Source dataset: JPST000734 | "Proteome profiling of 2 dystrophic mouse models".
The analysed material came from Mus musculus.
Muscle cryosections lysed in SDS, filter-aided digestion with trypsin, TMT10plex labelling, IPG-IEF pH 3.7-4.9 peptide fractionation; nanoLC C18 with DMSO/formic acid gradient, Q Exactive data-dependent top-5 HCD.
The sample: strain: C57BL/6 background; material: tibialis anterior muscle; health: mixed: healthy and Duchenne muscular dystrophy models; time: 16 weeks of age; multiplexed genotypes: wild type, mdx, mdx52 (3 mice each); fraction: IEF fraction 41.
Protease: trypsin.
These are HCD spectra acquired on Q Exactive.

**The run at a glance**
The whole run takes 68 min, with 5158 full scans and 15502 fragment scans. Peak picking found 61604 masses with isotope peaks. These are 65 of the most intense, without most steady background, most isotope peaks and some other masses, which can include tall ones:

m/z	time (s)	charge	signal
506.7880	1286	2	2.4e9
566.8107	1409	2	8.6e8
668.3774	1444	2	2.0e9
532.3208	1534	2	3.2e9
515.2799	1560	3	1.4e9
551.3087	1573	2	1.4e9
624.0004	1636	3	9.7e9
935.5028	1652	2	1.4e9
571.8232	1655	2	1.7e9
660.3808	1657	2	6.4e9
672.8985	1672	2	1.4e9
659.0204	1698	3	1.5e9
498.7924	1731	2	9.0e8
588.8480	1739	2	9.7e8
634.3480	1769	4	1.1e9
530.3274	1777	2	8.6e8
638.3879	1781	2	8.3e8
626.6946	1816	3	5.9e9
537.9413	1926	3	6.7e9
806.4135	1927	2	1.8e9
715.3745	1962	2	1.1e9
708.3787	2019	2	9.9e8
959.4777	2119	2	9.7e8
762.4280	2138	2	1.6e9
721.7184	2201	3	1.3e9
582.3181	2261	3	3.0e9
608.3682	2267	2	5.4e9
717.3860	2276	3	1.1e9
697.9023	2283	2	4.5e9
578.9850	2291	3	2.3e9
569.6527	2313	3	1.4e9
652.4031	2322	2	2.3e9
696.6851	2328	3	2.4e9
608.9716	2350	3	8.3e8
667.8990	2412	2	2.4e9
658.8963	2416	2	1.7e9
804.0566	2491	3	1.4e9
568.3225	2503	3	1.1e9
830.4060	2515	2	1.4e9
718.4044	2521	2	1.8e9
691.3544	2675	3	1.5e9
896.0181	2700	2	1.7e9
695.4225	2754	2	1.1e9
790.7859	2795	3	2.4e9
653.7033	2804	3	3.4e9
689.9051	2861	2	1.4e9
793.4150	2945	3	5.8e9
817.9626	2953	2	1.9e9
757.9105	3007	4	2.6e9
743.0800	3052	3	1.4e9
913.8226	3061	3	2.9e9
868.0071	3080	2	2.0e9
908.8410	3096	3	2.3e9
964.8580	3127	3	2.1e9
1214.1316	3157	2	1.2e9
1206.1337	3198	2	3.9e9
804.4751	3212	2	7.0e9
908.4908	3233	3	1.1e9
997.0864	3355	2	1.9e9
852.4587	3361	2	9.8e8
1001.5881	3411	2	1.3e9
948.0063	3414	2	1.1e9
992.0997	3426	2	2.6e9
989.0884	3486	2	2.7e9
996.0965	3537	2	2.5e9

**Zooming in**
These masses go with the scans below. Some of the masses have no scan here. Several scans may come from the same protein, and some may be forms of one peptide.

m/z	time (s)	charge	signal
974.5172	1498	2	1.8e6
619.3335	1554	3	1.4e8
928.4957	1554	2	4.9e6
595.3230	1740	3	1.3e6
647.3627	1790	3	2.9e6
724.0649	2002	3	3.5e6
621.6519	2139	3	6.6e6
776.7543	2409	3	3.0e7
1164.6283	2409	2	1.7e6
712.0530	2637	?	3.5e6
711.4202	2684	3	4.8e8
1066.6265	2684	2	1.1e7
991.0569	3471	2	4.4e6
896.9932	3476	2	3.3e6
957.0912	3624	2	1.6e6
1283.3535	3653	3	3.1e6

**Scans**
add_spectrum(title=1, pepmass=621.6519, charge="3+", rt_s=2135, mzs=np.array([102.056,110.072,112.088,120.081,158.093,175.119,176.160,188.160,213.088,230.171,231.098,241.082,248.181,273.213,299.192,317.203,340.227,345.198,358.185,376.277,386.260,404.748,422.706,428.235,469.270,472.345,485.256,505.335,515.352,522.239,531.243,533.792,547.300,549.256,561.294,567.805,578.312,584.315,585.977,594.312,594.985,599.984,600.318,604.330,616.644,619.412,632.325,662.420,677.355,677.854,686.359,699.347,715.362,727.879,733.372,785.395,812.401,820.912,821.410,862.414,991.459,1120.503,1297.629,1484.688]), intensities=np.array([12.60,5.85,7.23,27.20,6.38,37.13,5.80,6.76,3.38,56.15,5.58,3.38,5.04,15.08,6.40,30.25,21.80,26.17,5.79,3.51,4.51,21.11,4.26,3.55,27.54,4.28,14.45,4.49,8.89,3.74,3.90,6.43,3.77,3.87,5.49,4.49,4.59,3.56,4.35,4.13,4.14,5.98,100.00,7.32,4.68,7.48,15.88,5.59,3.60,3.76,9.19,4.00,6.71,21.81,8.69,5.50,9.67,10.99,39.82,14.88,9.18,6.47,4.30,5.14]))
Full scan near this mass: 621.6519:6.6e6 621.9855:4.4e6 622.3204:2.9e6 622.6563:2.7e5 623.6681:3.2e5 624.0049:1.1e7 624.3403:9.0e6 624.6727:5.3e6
First choice: [+229.1629]-DM[+15.9949]GFTEEEFK[+229.1629]R - almost certain
From: Adenosine deaminase (Ada, P03958)
Identified fragments:
immonium E 102.056
immonium R-17 112.088
immonium F 120.081
y(1)-17 158.093
y(1) 175.119
tag ion 230.171
a(1) 317.203
y(3)^2+ 340.227
b(1) 345.198
y(4)^2+ 404.748
b(2)-64 428.235
y(5)^2+ 469.270
b(3)-64 485.256
y(2)-17 515.352
b(3)-18 531.243
y(6)^2+ 533.792
b(3) 549.256
y(7)^2+ 584.315
precursor-64^3+ 600.318
b(4)-64 632.325
y(3)-17 662.420
y(9)-18^2+ 677.355
y(9)-17^2+ 677.854
y(9)^2+ 686.359
b(5)-64 733.372
b(6)-64 862.414
b(7)-64 991.459
b(8)-64 1120.503

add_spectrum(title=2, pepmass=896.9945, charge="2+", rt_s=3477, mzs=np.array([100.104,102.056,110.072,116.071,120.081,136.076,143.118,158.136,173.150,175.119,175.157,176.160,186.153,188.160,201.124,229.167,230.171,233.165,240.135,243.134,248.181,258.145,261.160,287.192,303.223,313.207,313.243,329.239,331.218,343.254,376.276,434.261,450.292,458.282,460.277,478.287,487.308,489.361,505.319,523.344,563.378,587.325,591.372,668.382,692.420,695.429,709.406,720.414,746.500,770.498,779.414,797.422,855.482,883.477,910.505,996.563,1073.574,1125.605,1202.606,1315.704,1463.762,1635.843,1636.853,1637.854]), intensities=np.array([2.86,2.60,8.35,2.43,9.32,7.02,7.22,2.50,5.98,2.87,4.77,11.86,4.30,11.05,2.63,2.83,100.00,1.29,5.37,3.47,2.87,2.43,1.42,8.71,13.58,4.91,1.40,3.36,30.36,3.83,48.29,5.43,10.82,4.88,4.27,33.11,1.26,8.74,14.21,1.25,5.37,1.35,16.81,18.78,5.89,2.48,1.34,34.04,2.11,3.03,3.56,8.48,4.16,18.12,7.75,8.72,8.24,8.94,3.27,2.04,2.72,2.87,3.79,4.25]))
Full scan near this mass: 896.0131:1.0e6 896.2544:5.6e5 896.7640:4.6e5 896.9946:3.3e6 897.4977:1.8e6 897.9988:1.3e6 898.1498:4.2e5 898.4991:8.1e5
First choice: [+229.1629]-TFLEYLEYEK[+229.1629] - almost certain
From: Rab3 GTPase-activating protein non-catalytic subunit (Rab3gap2, Q8BMG7)
Identified fragments:
immonium E 102.056
immonium F 120.081
immonium Y 136.076
tag ion 230.171
internal FL-28 233.165
internal LE 243.134
internal FL 261.160
a(1) 303.223
b(1) 331.218
y(1) 376.276
a(2) 450.292
b(2)-18 460.277
b(2) 478.287
y(2)-18 487.308
y(2) 505.319
a(3) 563.378
b(3) 591.372
y(3) 668.382
a(4) 692.420
b(4) 720.414
y(4)-18 779.414
y(4) 797.422
a(5) 855.482
b(5) 883.477
y(5) 910.505
b(6) 996.563
y(6) 1073.574
b(7) 1125.605
y(7) 1202.606
y(8) 1315.704

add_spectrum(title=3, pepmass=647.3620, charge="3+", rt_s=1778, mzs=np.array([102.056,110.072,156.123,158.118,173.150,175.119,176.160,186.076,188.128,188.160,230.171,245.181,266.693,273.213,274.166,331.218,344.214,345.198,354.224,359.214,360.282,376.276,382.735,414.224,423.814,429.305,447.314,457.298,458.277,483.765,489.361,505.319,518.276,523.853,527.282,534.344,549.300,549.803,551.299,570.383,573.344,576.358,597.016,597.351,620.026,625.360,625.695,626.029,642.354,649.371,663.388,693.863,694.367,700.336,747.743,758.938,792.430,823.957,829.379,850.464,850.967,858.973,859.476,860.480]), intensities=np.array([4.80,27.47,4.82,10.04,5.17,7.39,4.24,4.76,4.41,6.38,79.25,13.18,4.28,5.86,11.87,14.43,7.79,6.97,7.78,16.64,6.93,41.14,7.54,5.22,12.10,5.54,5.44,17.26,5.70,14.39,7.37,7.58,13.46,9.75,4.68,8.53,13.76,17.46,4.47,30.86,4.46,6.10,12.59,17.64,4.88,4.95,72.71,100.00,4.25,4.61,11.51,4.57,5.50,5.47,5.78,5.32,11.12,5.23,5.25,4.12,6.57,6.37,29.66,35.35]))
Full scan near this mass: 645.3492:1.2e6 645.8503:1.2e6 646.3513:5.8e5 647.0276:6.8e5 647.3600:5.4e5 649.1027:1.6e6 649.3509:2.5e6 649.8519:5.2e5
First choice: [+229.1629]-EM[+15.9949]EEEAEK[+229.1629]LK[+229.1629] at M+1 - about even
From: Polyadenylate-binding protein 2 (Pabpn1, Q8CCS6), if the peptide is right
Identified fragments:
immonium E 102.056
tag ion 230.171
y(2)^2+ 245.181
a(1) 331.218
b(1) 359.214
y(1) 376.276
y(3)^2+ 423.814
y(2) 489.361
y(5)^2+ 523.853
precursor-64^3+ 625.695
precursor-64^3+ isotope 626.029
b(4)-64 700.336
b(5)-64 829.379

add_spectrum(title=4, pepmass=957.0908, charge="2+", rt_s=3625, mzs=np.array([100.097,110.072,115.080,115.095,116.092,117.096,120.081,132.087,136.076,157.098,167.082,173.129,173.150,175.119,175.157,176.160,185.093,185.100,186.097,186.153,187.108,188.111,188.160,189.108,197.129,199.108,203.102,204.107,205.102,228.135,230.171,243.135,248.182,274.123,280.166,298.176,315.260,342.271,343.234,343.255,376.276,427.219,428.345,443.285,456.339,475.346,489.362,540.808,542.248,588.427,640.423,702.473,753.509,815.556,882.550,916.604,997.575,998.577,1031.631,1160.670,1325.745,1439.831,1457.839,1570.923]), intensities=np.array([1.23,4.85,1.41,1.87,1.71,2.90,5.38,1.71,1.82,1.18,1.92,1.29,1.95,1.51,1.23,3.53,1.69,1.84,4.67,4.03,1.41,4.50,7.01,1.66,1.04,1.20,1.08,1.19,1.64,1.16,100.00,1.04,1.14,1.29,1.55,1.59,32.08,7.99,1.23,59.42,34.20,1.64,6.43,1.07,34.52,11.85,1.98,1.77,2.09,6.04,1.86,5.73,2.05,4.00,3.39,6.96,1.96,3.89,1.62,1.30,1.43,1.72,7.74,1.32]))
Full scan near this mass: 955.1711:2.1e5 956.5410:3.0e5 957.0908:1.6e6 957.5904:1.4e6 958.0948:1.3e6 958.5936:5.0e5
First choice: [+229.1629]-ILPSLEDTLNLVK[+229.1629] - almost certain
From: tRNA-dihydrouridine(20) synthase [NAD(P)+]-like (Dus2, Q9D7B1)
Identified fragments:
internal PS-28 157.098
internal PS-18 167.082
internal PS 185.093
internal LN 228.135
tag ion 230.171
internal LE 243.135
internal LPS-18 280.166
internal LPS 298.176
a(1) 315.260
b(1) 343.255
y(1) 376.276
internal PSLE 427.219
a(2) 428.345
b(2) 456.339
y(2) 475.346
internal PSLED 542.248
y(3) 588.427
b(4) 640.423
y(4) 702.473
b(5) 753.509
y(5) 815.556
b(6) 882.550
y(6) 916.604
b(7) 997.575
y(7) 1031.631
y(8) 1160.670
b(10) 1325.745
y(11)-18 1439.831
y(11) 1457.839
y(12) 1570.923

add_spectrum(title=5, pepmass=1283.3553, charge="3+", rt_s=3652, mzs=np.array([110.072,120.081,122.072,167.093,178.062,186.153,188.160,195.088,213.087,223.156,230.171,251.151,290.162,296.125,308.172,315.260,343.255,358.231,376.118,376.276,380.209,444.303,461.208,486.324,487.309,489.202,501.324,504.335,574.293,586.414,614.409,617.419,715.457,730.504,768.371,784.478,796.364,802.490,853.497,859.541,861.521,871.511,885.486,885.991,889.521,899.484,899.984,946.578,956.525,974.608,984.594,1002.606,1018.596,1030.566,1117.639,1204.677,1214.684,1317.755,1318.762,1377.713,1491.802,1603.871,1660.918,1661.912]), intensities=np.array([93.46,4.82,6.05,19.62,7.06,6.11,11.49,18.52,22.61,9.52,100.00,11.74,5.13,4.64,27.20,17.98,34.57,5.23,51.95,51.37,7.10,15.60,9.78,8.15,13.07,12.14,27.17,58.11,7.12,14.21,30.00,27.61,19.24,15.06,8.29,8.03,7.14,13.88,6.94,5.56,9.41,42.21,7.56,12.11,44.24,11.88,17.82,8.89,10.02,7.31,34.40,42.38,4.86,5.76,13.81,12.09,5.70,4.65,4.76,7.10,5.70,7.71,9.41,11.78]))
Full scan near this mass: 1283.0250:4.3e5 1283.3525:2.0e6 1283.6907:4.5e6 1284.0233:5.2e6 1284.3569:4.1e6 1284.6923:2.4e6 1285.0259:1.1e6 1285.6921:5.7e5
First choice: [+229.1629]-LTGLTSSIPDM[+31.9898]ILGHLFSQEELSGNSELIQK[+229.1629] - highly likely
From: Protein NDRG2 (Ndrg2, Q9QYG0)
Identified fragments:
immonium H 110.072
immonium F 120.081
internal GH-28 167.093
internal GH 195.088
internal PD 213.087
internal HL-28 223.156
tag ion 230.171
internal HL 251.151
internal LGH 308.172
a(1) 315.260
b(1) 343.255
internal PDM[+31.9898] 376.118
y(1) 376.276
b(2) 444.303
y(2)-18 486.324
y(2)-17 487.309
internal IPDM[+31.9898] 489.202
b(3) 501.324
y(2) 504.335
a(4) 586.414
b(4) 614.409
y(3) 617.419
b(5) 715.457
y(4) 730.504
b(6)-18 784.478
b(6) 802.490
y(5) 859.541
a(7) 861.521
b(7)-18 871.511
b(7) 889.521
b(15)^2+ 899.484
b(15)^2+ isotope 899.984
y(6) 946.578
a(8) 974.608
b(8)-18 984.594
b(8) 1002.606
y(8) 1117.639
y(9) 1204.677
b(10) 1214.684
y(10) 1317.755
y(10) isotope 1318.762
b(11) 1377.713
b(13) 1603.871
b(14) 1660.918
b(14) isotope 1661.912

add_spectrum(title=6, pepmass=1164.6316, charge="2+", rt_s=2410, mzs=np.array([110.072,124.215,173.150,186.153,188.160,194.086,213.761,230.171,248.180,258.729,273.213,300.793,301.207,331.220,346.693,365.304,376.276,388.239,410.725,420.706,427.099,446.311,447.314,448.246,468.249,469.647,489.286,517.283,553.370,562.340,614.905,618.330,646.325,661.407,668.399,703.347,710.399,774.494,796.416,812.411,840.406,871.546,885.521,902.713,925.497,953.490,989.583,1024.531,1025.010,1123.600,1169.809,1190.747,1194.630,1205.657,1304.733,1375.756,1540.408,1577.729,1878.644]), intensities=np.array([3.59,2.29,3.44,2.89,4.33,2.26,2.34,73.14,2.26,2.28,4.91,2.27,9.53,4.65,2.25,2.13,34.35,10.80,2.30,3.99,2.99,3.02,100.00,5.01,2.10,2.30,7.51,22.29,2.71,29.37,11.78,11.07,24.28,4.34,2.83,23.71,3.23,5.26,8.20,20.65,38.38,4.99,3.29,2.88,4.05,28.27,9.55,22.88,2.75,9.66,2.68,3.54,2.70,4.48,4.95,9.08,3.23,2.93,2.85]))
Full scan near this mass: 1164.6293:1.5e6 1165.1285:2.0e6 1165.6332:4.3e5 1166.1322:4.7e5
First choice: [+229.1629]-ASEEGHLAVSESQLVDAK[+229.1629] - almost certain
From: Solute carrier family 41 member 3 (Slc41a3, Q921R8)
Identified fragments:
immonium H 110.072
tag ion 230.171
a(1) 273.213
b(1) 301.207
y(1) 376.276
b(2) 388.239
y(2) 447.314
a(3) 489.286
b(3) 517.283
y(3) 562.340
a(4) 618.330
b(4) 646.325
y(4) 661.407
b(5) 703.347
y(5) 774.494
a(6) 812.411
b(6) 840.406
y(6)-17 885.521
a(7) 925.497
b(7) 953.490
y(7) 989.583
b(8) 1024.531
b(9) 1123.600
y(9) 1205.657
y(10) 1304.733
y(11) 1375.756

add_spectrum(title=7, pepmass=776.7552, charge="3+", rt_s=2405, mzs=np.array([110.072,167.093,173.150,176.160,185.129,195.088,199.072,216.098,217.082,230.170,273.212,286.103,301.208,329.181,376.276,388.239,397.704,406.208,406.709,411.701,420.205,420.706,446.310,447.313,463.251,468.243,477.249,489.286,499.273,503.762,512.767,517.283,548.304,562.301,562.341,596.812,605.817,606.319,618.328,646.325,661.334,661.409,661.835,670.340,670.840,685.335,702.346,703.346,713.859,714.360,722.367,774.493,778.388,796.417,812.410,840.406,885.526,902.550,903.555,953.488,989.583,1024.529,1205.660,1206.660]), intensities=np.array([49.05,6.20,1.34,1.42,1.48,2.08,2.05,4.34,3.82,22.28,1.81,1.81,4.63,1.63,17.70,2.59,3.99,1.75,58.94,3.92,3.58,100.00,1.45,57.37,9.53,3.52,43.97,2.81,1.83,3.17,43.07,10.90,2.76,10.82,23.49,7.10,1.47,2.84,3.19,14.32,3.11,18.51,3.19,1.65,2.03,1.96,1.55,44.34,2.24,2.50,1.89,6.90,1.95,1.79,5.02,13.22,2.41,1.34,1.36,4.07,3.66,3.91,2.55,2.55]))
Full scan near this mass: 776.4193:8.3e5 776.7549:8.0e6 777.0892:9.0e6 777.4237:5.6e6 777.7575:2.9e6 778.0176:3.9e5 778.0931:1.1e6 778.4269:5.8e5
The same neutral mass as scan 6, in a different charge state and at about the same time. The peaks in common include that scan's b(8), y(1), y(2), y(3), y(4), y(5), y(7) and y(9).
First choice: [+229.1629]-ASEEGHLAVSESQLVDAK[+229.1629] - almost certain
From: Solute carrier family 41 member 3 (Slc41a3, Q921R8)
Identified fragments:
immonium H 110.072
internal GH-28 167.093
internal LA 185.129
internal GH 195.088
internal SE-18 199.072
internal SQ 216.098
internal SE 217.082
tag ion 230.170
a(1) 273.212
b(1) 301.208
internal SQL 329.181
y(1) 376.276
b(2) 388.239
b(6)-18^2+ 411.701
b(6)^2+ 420.706
y(2) 447.313
b(7)-18^2+ 468.243
b(7)^2+ 477.249
a(3) 489.286
b(3)-18 499.273
b(8)-18^2+ 503.762
b(8)^2+ 512.767
b(3) 517.283
b(9)^2+ 562.301
y(3) 562.341
b(10)-18^2+ 596.812
b(10)^2+ 605.817
a(4) 618.328
b(4) 646.325
b(11)-18^2+ 661.334
y(4) 661.409
b(11)-18^2+ isotope 661.835
b(11)^2+ 670.340
b(11)^2+ isotope 670.840
b(5)-18 685.335
b(5) 703.346
b(12)^2+ 713.859
b(12)^2+ isotope 714.360
y(5) 774.493
a(6) 812.410
b(6) 840.406
y(6)-17 885.526
y(6) 902.550
y(6) isotope 903.555
b(7) 953.488
y(7) 989.583
b(8) 1024.529
y(9) 1205.660
y(9) isotope 1206.660

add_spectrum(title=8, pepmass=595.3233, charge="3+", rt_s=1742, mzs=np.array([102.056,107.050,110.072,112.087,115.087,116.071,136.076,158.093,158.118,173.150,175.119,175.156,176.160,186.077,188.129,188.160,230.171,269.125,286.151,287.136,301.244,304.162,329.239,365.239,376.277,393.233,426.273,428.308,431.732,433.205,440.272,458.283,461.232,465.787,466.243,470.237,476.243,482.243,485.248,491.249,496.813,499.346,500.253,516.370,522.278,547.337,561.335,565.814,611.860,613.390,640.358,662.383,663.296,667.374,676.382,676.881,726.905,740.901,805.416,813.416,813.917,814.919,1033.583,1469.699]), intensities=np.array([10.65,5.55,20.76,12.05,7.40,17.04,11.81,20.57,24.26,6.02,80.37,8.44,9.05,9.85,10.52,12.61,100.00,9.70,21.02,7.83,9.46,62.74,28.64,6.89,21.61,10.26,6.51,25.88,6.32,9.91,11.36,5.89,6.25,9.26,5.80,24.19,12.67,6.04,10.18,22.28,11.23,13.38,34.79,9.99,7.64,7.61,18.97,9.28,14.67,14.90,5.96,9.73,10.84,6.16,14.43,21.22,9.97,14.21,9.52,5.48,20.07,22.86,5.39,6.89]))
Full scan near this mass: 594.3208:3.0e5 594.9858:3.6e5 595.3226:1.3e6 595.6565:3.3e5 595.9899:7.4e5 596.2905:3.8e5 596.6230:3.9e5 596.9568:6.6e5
First choice: [+229.1629]-YEK[+229.1629]LETEEER - almost certain
From: Beta-adrenergic receptor kinase 1 (Grk2, Q99MK8)
Identified fragments:
immonium E 102.056
immonium R-17 112.087
immonium Y 136.076
y(1)-17 158.093
y(1) 175.119
tag ion 230.171
y(2)-18 286.151
y(2)-17 287.136
y(2) 304.162
a(1) 365.239
b(1) 393.233
y(3) 433.205
b(3)^2+ 440.272
b(4)^2+ 496.813
b(2) 522.278
b(5)^2+ 561.335
b(6)^2+ 611.860
y(5) 663.296
b(7)-18^2+ 667.374
b(7)^2+ 676.382
b(7)^2+ isotope 676.881
b(8)^2+ 740.901
b(9)^2+ 805.416

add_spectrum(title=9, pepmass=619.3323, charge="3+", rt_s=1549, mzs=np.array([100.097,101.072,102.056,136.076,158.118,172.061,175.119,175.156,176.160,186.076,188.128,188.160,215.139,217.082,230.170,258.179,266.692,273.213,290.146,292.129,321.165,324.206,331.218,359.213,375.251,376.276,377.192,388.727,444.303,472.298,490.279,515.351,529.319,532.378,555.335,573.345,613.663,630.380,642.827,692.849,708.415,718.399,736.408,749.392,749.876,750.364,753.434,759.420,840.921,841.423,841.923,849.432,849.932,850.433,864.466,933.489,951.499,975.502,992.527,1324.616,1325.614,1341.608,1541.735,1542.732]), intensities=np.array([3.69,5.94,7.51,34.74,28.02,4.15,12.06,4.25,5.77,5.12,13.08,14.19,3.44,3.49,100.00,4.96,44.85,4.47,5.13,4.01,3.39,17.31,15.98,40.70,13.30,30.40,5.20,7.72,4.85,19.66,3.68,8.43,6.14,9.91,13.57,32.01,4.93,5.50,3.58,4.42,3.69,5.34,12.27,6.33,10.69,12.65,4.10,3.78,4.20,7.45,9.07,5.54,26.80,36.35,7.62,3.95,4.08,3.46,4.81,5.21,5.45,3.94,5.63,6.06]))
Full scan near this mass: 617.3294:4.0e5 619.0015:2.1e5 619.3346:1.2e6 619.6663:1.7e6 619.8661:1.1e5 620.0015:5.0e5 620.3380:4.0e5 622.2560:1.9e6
First choice: [+229.1629]-ELTYQSEEDRK[+229.1629] - almost certain
From: Myosin-3 (Myh3, P13541)
Identified fragments:
immonium Q 101.072
immonium E 102.056
immonium Y 136.076
internal LT 215.139
internal SE 217.082
tag ion 230.170
y(2)-17^2+ 258.179
y(2)^2+ 266.692
internal YQ 292.129
y(3)^2+ 324.206
a(1) 331.218
b(1) 359.213
y(1) 376.276
y(4)^2+ 388.727
a(2) 444.303
b(2) 472.298
y(2)-17 515.351
y(2) 532.378
b(3)-18 555.335
b(3) 573.345
y(3)-17 630.380
y(9)^2+ 692.849
a(4) 708.415
b(4)-18 718.399
b(4) 736.408
y(10)^2+ 749.392
y(4)-17 759.420
b(5) 864.466
b(6)-18 933.489
b(6) 951.499
y(6)-17 975.502
y(6) 992.527
b(9) 1324.616
b(9) isotope 1325.614

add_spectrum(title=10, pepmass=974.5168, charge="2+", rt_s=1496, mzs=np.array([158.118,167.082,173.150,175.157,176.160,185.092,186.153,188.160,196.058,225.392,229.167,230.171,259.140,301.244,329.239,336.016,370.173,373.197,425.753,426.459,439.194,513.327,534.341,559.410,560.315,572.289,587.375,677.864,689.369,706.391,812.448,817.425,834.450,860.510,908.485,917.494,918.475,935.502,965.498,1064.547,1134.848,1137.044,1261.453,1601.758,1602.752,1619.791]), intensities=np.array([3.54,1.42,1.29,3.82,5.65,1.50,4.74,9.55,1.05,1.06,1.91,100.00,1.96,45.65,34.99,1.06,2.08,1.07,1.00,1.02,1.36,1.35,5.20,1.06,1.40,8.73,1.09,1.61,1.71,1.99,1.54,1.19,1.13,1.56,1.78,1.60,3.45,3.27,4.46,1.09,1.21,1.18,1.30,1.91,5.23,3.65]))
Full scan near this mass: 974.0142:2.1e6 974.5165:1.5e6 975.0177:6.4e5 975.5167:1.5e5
First choice: [+229.1629]-VPSGQNAETQK[+229.1629]TDN at M+1 - almost certain
From: N-alpha-acetyltransferase 50 (Naa50, Q6PGB6)
Identified fragments:
tag ion 230.171
a(1) 301.244
b(1) 329.239
internal PSGQ 370.173
b(3) 513.327
internal TQK[+229.1629] 587.375
y(4)-17 689.369
y(4) 706.391
b(6) 812.448
y(5)-17 817.425
y(5) 834.450
y(6)-18 917.494
y(6)-17 918.475
y(6) 935.502
precursor-17^2+ 965.498
y(7) 1064.547
y(13)-17 1601.758
y(13)-17 isotope 1602.752

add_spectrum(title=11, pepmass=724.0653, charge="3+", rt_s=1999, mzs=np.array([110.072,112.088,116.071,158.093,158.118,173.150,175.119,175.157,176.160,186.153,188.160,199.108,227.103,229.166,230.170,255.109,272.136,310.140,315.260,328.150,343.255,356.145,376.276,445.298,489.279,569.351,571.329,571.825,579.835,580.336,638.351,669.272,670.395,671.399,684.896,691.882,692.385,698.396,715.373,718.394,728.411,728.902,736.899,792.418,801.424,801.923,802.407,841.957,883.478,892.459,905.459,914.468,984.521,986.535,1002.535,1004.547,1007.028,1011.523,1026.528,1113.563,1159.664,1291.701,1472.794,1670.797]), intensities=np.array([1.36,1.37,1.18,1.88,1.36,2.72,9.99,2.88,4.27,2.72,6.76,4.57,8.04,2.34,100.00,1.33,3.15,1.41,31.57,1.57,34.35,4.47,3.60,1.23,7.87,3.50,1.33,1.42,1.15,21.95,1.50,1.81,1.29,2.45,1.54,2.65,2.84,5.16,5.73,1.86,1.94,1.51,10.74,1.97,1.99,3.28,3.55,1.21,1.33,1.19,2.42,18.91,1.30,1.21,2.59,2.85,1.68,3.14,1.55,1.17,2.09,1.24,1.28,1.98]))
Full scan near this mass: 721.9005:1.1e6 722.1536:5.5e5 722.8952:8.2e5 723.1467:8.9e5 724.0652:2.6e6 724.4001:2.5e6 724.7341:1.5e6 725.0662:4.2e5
First choice: [+229.1629]-IPEEPTDK[+229.1629]SPETVNR - almost certain
From: Muscular LMNA-interacting protein (Mlip, Q5FW52)
Identified fragments:
immonium R-17 112.088
y(1)-17 158.093
y(1) 175.119
internal PT 199.108
internal PE 227.103
tag ion 230.170
y(2)-17 272.136
internal EPT-18 310.140
a(1) 315.260
internal EPT 328.150
b(1) 343.255
internal PEE 356.145
internal K[+229.1629]S 445.298
y(4) 489.279
b(3) 569.351
y(8)-18^2+ 571.329
y(8)-17^2+ 571.825
y(8)^2+ 580.336
internal PEEPTD 669.272
a(4) 670.395
b(8)^2+ 684.896
b(4) 698.396
y(6) 715.373
precursor-17^3+ 718.394
b(9)^2+ 728.411
y(11)^2+ 736.899
y(12)-18^2+ 792.418
y(12)^2+ 801.424
y(12)^2+ isotope 801.923
y(7) 802.407
y(14)-18^2+ 905.459
y(14)^2+ 914.468
b(7) 1011.523
y(8) 1159.664
y(11) 1472.794

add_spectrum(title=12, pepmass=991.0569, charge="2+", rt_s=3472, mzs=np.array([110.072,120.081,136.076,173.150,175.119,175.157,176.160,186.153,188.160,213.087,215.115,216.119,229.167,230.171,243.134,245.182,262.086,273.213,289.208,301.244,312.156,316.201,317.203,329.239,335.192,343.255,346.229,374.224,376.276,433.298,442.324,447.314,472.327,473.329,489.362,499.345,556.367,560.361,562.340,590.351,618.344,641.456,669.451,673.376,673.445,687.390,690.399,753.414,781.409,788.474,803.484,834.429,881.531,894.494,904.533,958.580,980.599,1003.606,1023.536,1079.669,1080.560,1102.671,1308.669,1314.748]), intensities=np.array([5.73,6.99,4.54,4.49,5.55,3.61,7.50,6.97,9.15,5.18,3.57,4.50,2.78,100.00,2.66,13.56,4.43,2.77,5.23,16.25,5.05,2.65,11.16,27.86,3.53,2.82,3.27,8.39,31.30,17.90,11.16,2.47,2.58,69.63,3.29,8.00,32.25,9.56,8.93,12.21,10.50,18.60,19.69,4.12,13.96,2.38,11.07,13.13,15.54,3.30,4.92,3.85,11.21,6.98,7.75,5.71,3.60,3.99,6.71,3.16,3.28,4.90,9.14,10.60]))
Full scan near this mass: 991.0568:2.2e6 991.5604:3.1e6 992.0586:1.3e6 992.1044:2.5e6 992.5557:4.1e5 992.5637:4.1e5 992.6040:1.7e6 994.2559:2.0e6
First choice: [+229.1629]-SGPFYLEGLDLSPK[+229.1629] - almost certain
From: Atrial natriuretic peptide receptor 2 (Npr2, Q6VVW5)
Identified fragments:
immonium F 120.081
immonium Y 136.076
tag ion 230.171
a(1) 289.208
b(1) 317.203
a(2) 346.229
b(2) 374.224
y(1) 376.276
y(2) 473.329
y(3) 560.361
a(4) 590.351
b(4) 618.344
y(10)-18^2+ 673.376
y(4) 673.445
a(5) 753.414
b(5) 781.409
y(5) 788.474
b(6) 894.494
y(7) 958.580
b(7) 1023.536
b(8) 1080.560
b(10) 1308.669

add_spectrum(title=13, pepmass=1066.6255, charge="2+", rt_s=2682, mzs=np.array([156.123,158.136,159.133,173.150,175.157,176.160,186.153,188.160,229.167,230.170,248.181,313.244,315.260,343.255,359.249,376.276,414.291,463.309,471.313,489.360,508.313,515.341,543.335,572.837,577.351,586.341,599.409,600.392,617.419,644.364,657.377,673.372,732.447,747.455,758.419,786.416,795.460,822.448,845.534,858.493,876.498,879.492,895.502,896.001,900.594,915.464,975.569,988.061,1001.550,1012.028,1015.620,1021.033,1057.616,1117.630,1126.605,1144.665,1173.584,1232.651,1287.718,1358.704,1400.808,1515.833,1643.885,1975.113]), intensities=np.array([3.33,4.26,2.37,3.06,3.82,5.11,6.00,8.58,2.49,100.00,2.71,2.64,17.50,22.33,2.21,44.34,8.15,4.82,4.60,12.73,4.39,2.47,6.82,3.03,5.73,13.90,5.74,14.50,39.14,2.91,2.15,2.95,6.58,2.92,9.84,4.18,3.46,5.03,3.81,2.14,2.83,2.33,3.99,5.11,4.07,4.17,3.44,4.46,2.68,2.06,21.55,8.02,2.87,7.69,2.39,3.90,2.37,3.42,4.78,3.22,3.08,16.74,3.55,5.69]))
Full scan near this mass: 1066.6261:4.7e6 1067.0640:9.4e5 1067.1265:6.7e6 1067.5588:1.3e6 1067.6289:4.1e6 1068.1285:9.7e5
First choice: [+229.1629]-IAEK[+229.1629]DEEIEQLK[+229.1629] - almost certain
From: Myosin-3 (Myh3, P13541)
Identified fragments:
tag ion 230.170
a(1) 315.260
b(1) 343.255
y(1)-17 359.249
y(1) 376.276
b(2) 414.291
y(2) 489.360
a(3) 515.341
b(3) 543.335
b(6)^2+ 572.837
y(3)-18 599.409
y(3)-17 600.392
y(3) 617.419
internal AEK[+229.1629]D 673.372
b(9)^2+ 758.419
y(9)^2+ 795.460
b(10)^2+ 822.448
y(11)^2+ 895.502
y(11)^2+ isotope 896.001
b(4) 900.594
b(5) 1015.620
precursor-18^2+ 1057.616
y(7) 1117.630
b(6) 1144.665
y(8) 1232.651
b(9) 1515.833
b(10) 1643.885

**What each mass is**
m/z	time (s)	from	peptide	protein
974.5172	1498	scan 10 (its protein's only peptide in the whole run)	[+229.1629]-VPSGQNAETQK[+229.1629]TDN at M+1	Naa50 (rests on one peptide)
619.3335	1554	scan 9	[+229.1629]-ELTYQSEEDRK[+229.1629]	Myh3
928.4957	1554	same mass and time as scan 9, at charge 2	[+229.1629]-ELTYQSEEDRK[+229.1629]	Myh3
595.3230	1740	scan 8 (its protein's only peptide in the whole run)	[+229.1629]-YEK[+229.1629]LETEEER	Grk2 (rests on one peptide)
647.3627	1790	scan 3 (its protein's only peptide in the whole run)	[+229.1629]-EM[+15.9949]EEEAEK[+229.1629]LK[+229.1629] at M+1 (uncertain)	Pabpn1, if the peptide is right (rests on one peptide)
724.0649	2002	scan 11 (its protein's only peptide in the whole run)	[+229.1629]-IPEEPTDK[+229.1629]SPETVNR	Mlip (rests on one peptide)
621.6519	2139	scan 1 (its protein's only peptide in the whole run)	[+229.1629]-DM[+15.9949]GFTEEEFK[+229.1629]R	Ada (rests on one peptide)
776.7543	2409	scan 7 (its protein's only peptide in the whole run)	[+229.1629]-ASEEGHLAVSESQLVDAK[+229.1629]	Slc41a3 (rests on one peptide)
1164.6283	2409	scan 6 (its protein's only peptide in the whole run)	[+229.1629]-ASEEGHLAVSESQLVDAK[+229.1629]	Slc41a3 (rests on one peptide)
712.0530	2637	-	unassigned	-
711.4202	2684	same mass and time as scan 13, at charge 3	[+229.1629]-IAEK[+229.1629]DEEIEQLK[+229.1629]	Myh3
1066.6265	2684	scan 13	[+229.1629]-IAEK[+229.1629]DEEIEQLK[+229.1629]	Myh3
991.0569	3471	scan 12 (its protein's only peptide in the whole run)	[+229.1629]-SGPFYLEGLDLSPK[+229.1629]	Npr2 (rests on one peptide)
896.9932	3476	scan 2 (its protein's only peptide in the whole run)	[+229.1629]-TFLEYLEYEK[+229.1629]	Rab3gap2 (rests on one peptide)
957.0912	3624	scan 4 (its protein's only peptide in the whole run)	[+229.1629]-ILPSLEDTLNLVK[+229.1629]	Dus2 (rests on one peptide)
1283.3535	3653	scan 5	[+229.1629]-LTGLTSSIPDM[+31.9898]ILGHLFSQEELSGNSELIQK[+229.1629]	Ndrg2

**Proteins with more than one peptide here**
- Scans 9 and 13: 2 peptides of Myosin-3 (Myh3, P13541). These scans cover residues 1577-1588 and 1850-1860 of its 1940 residues.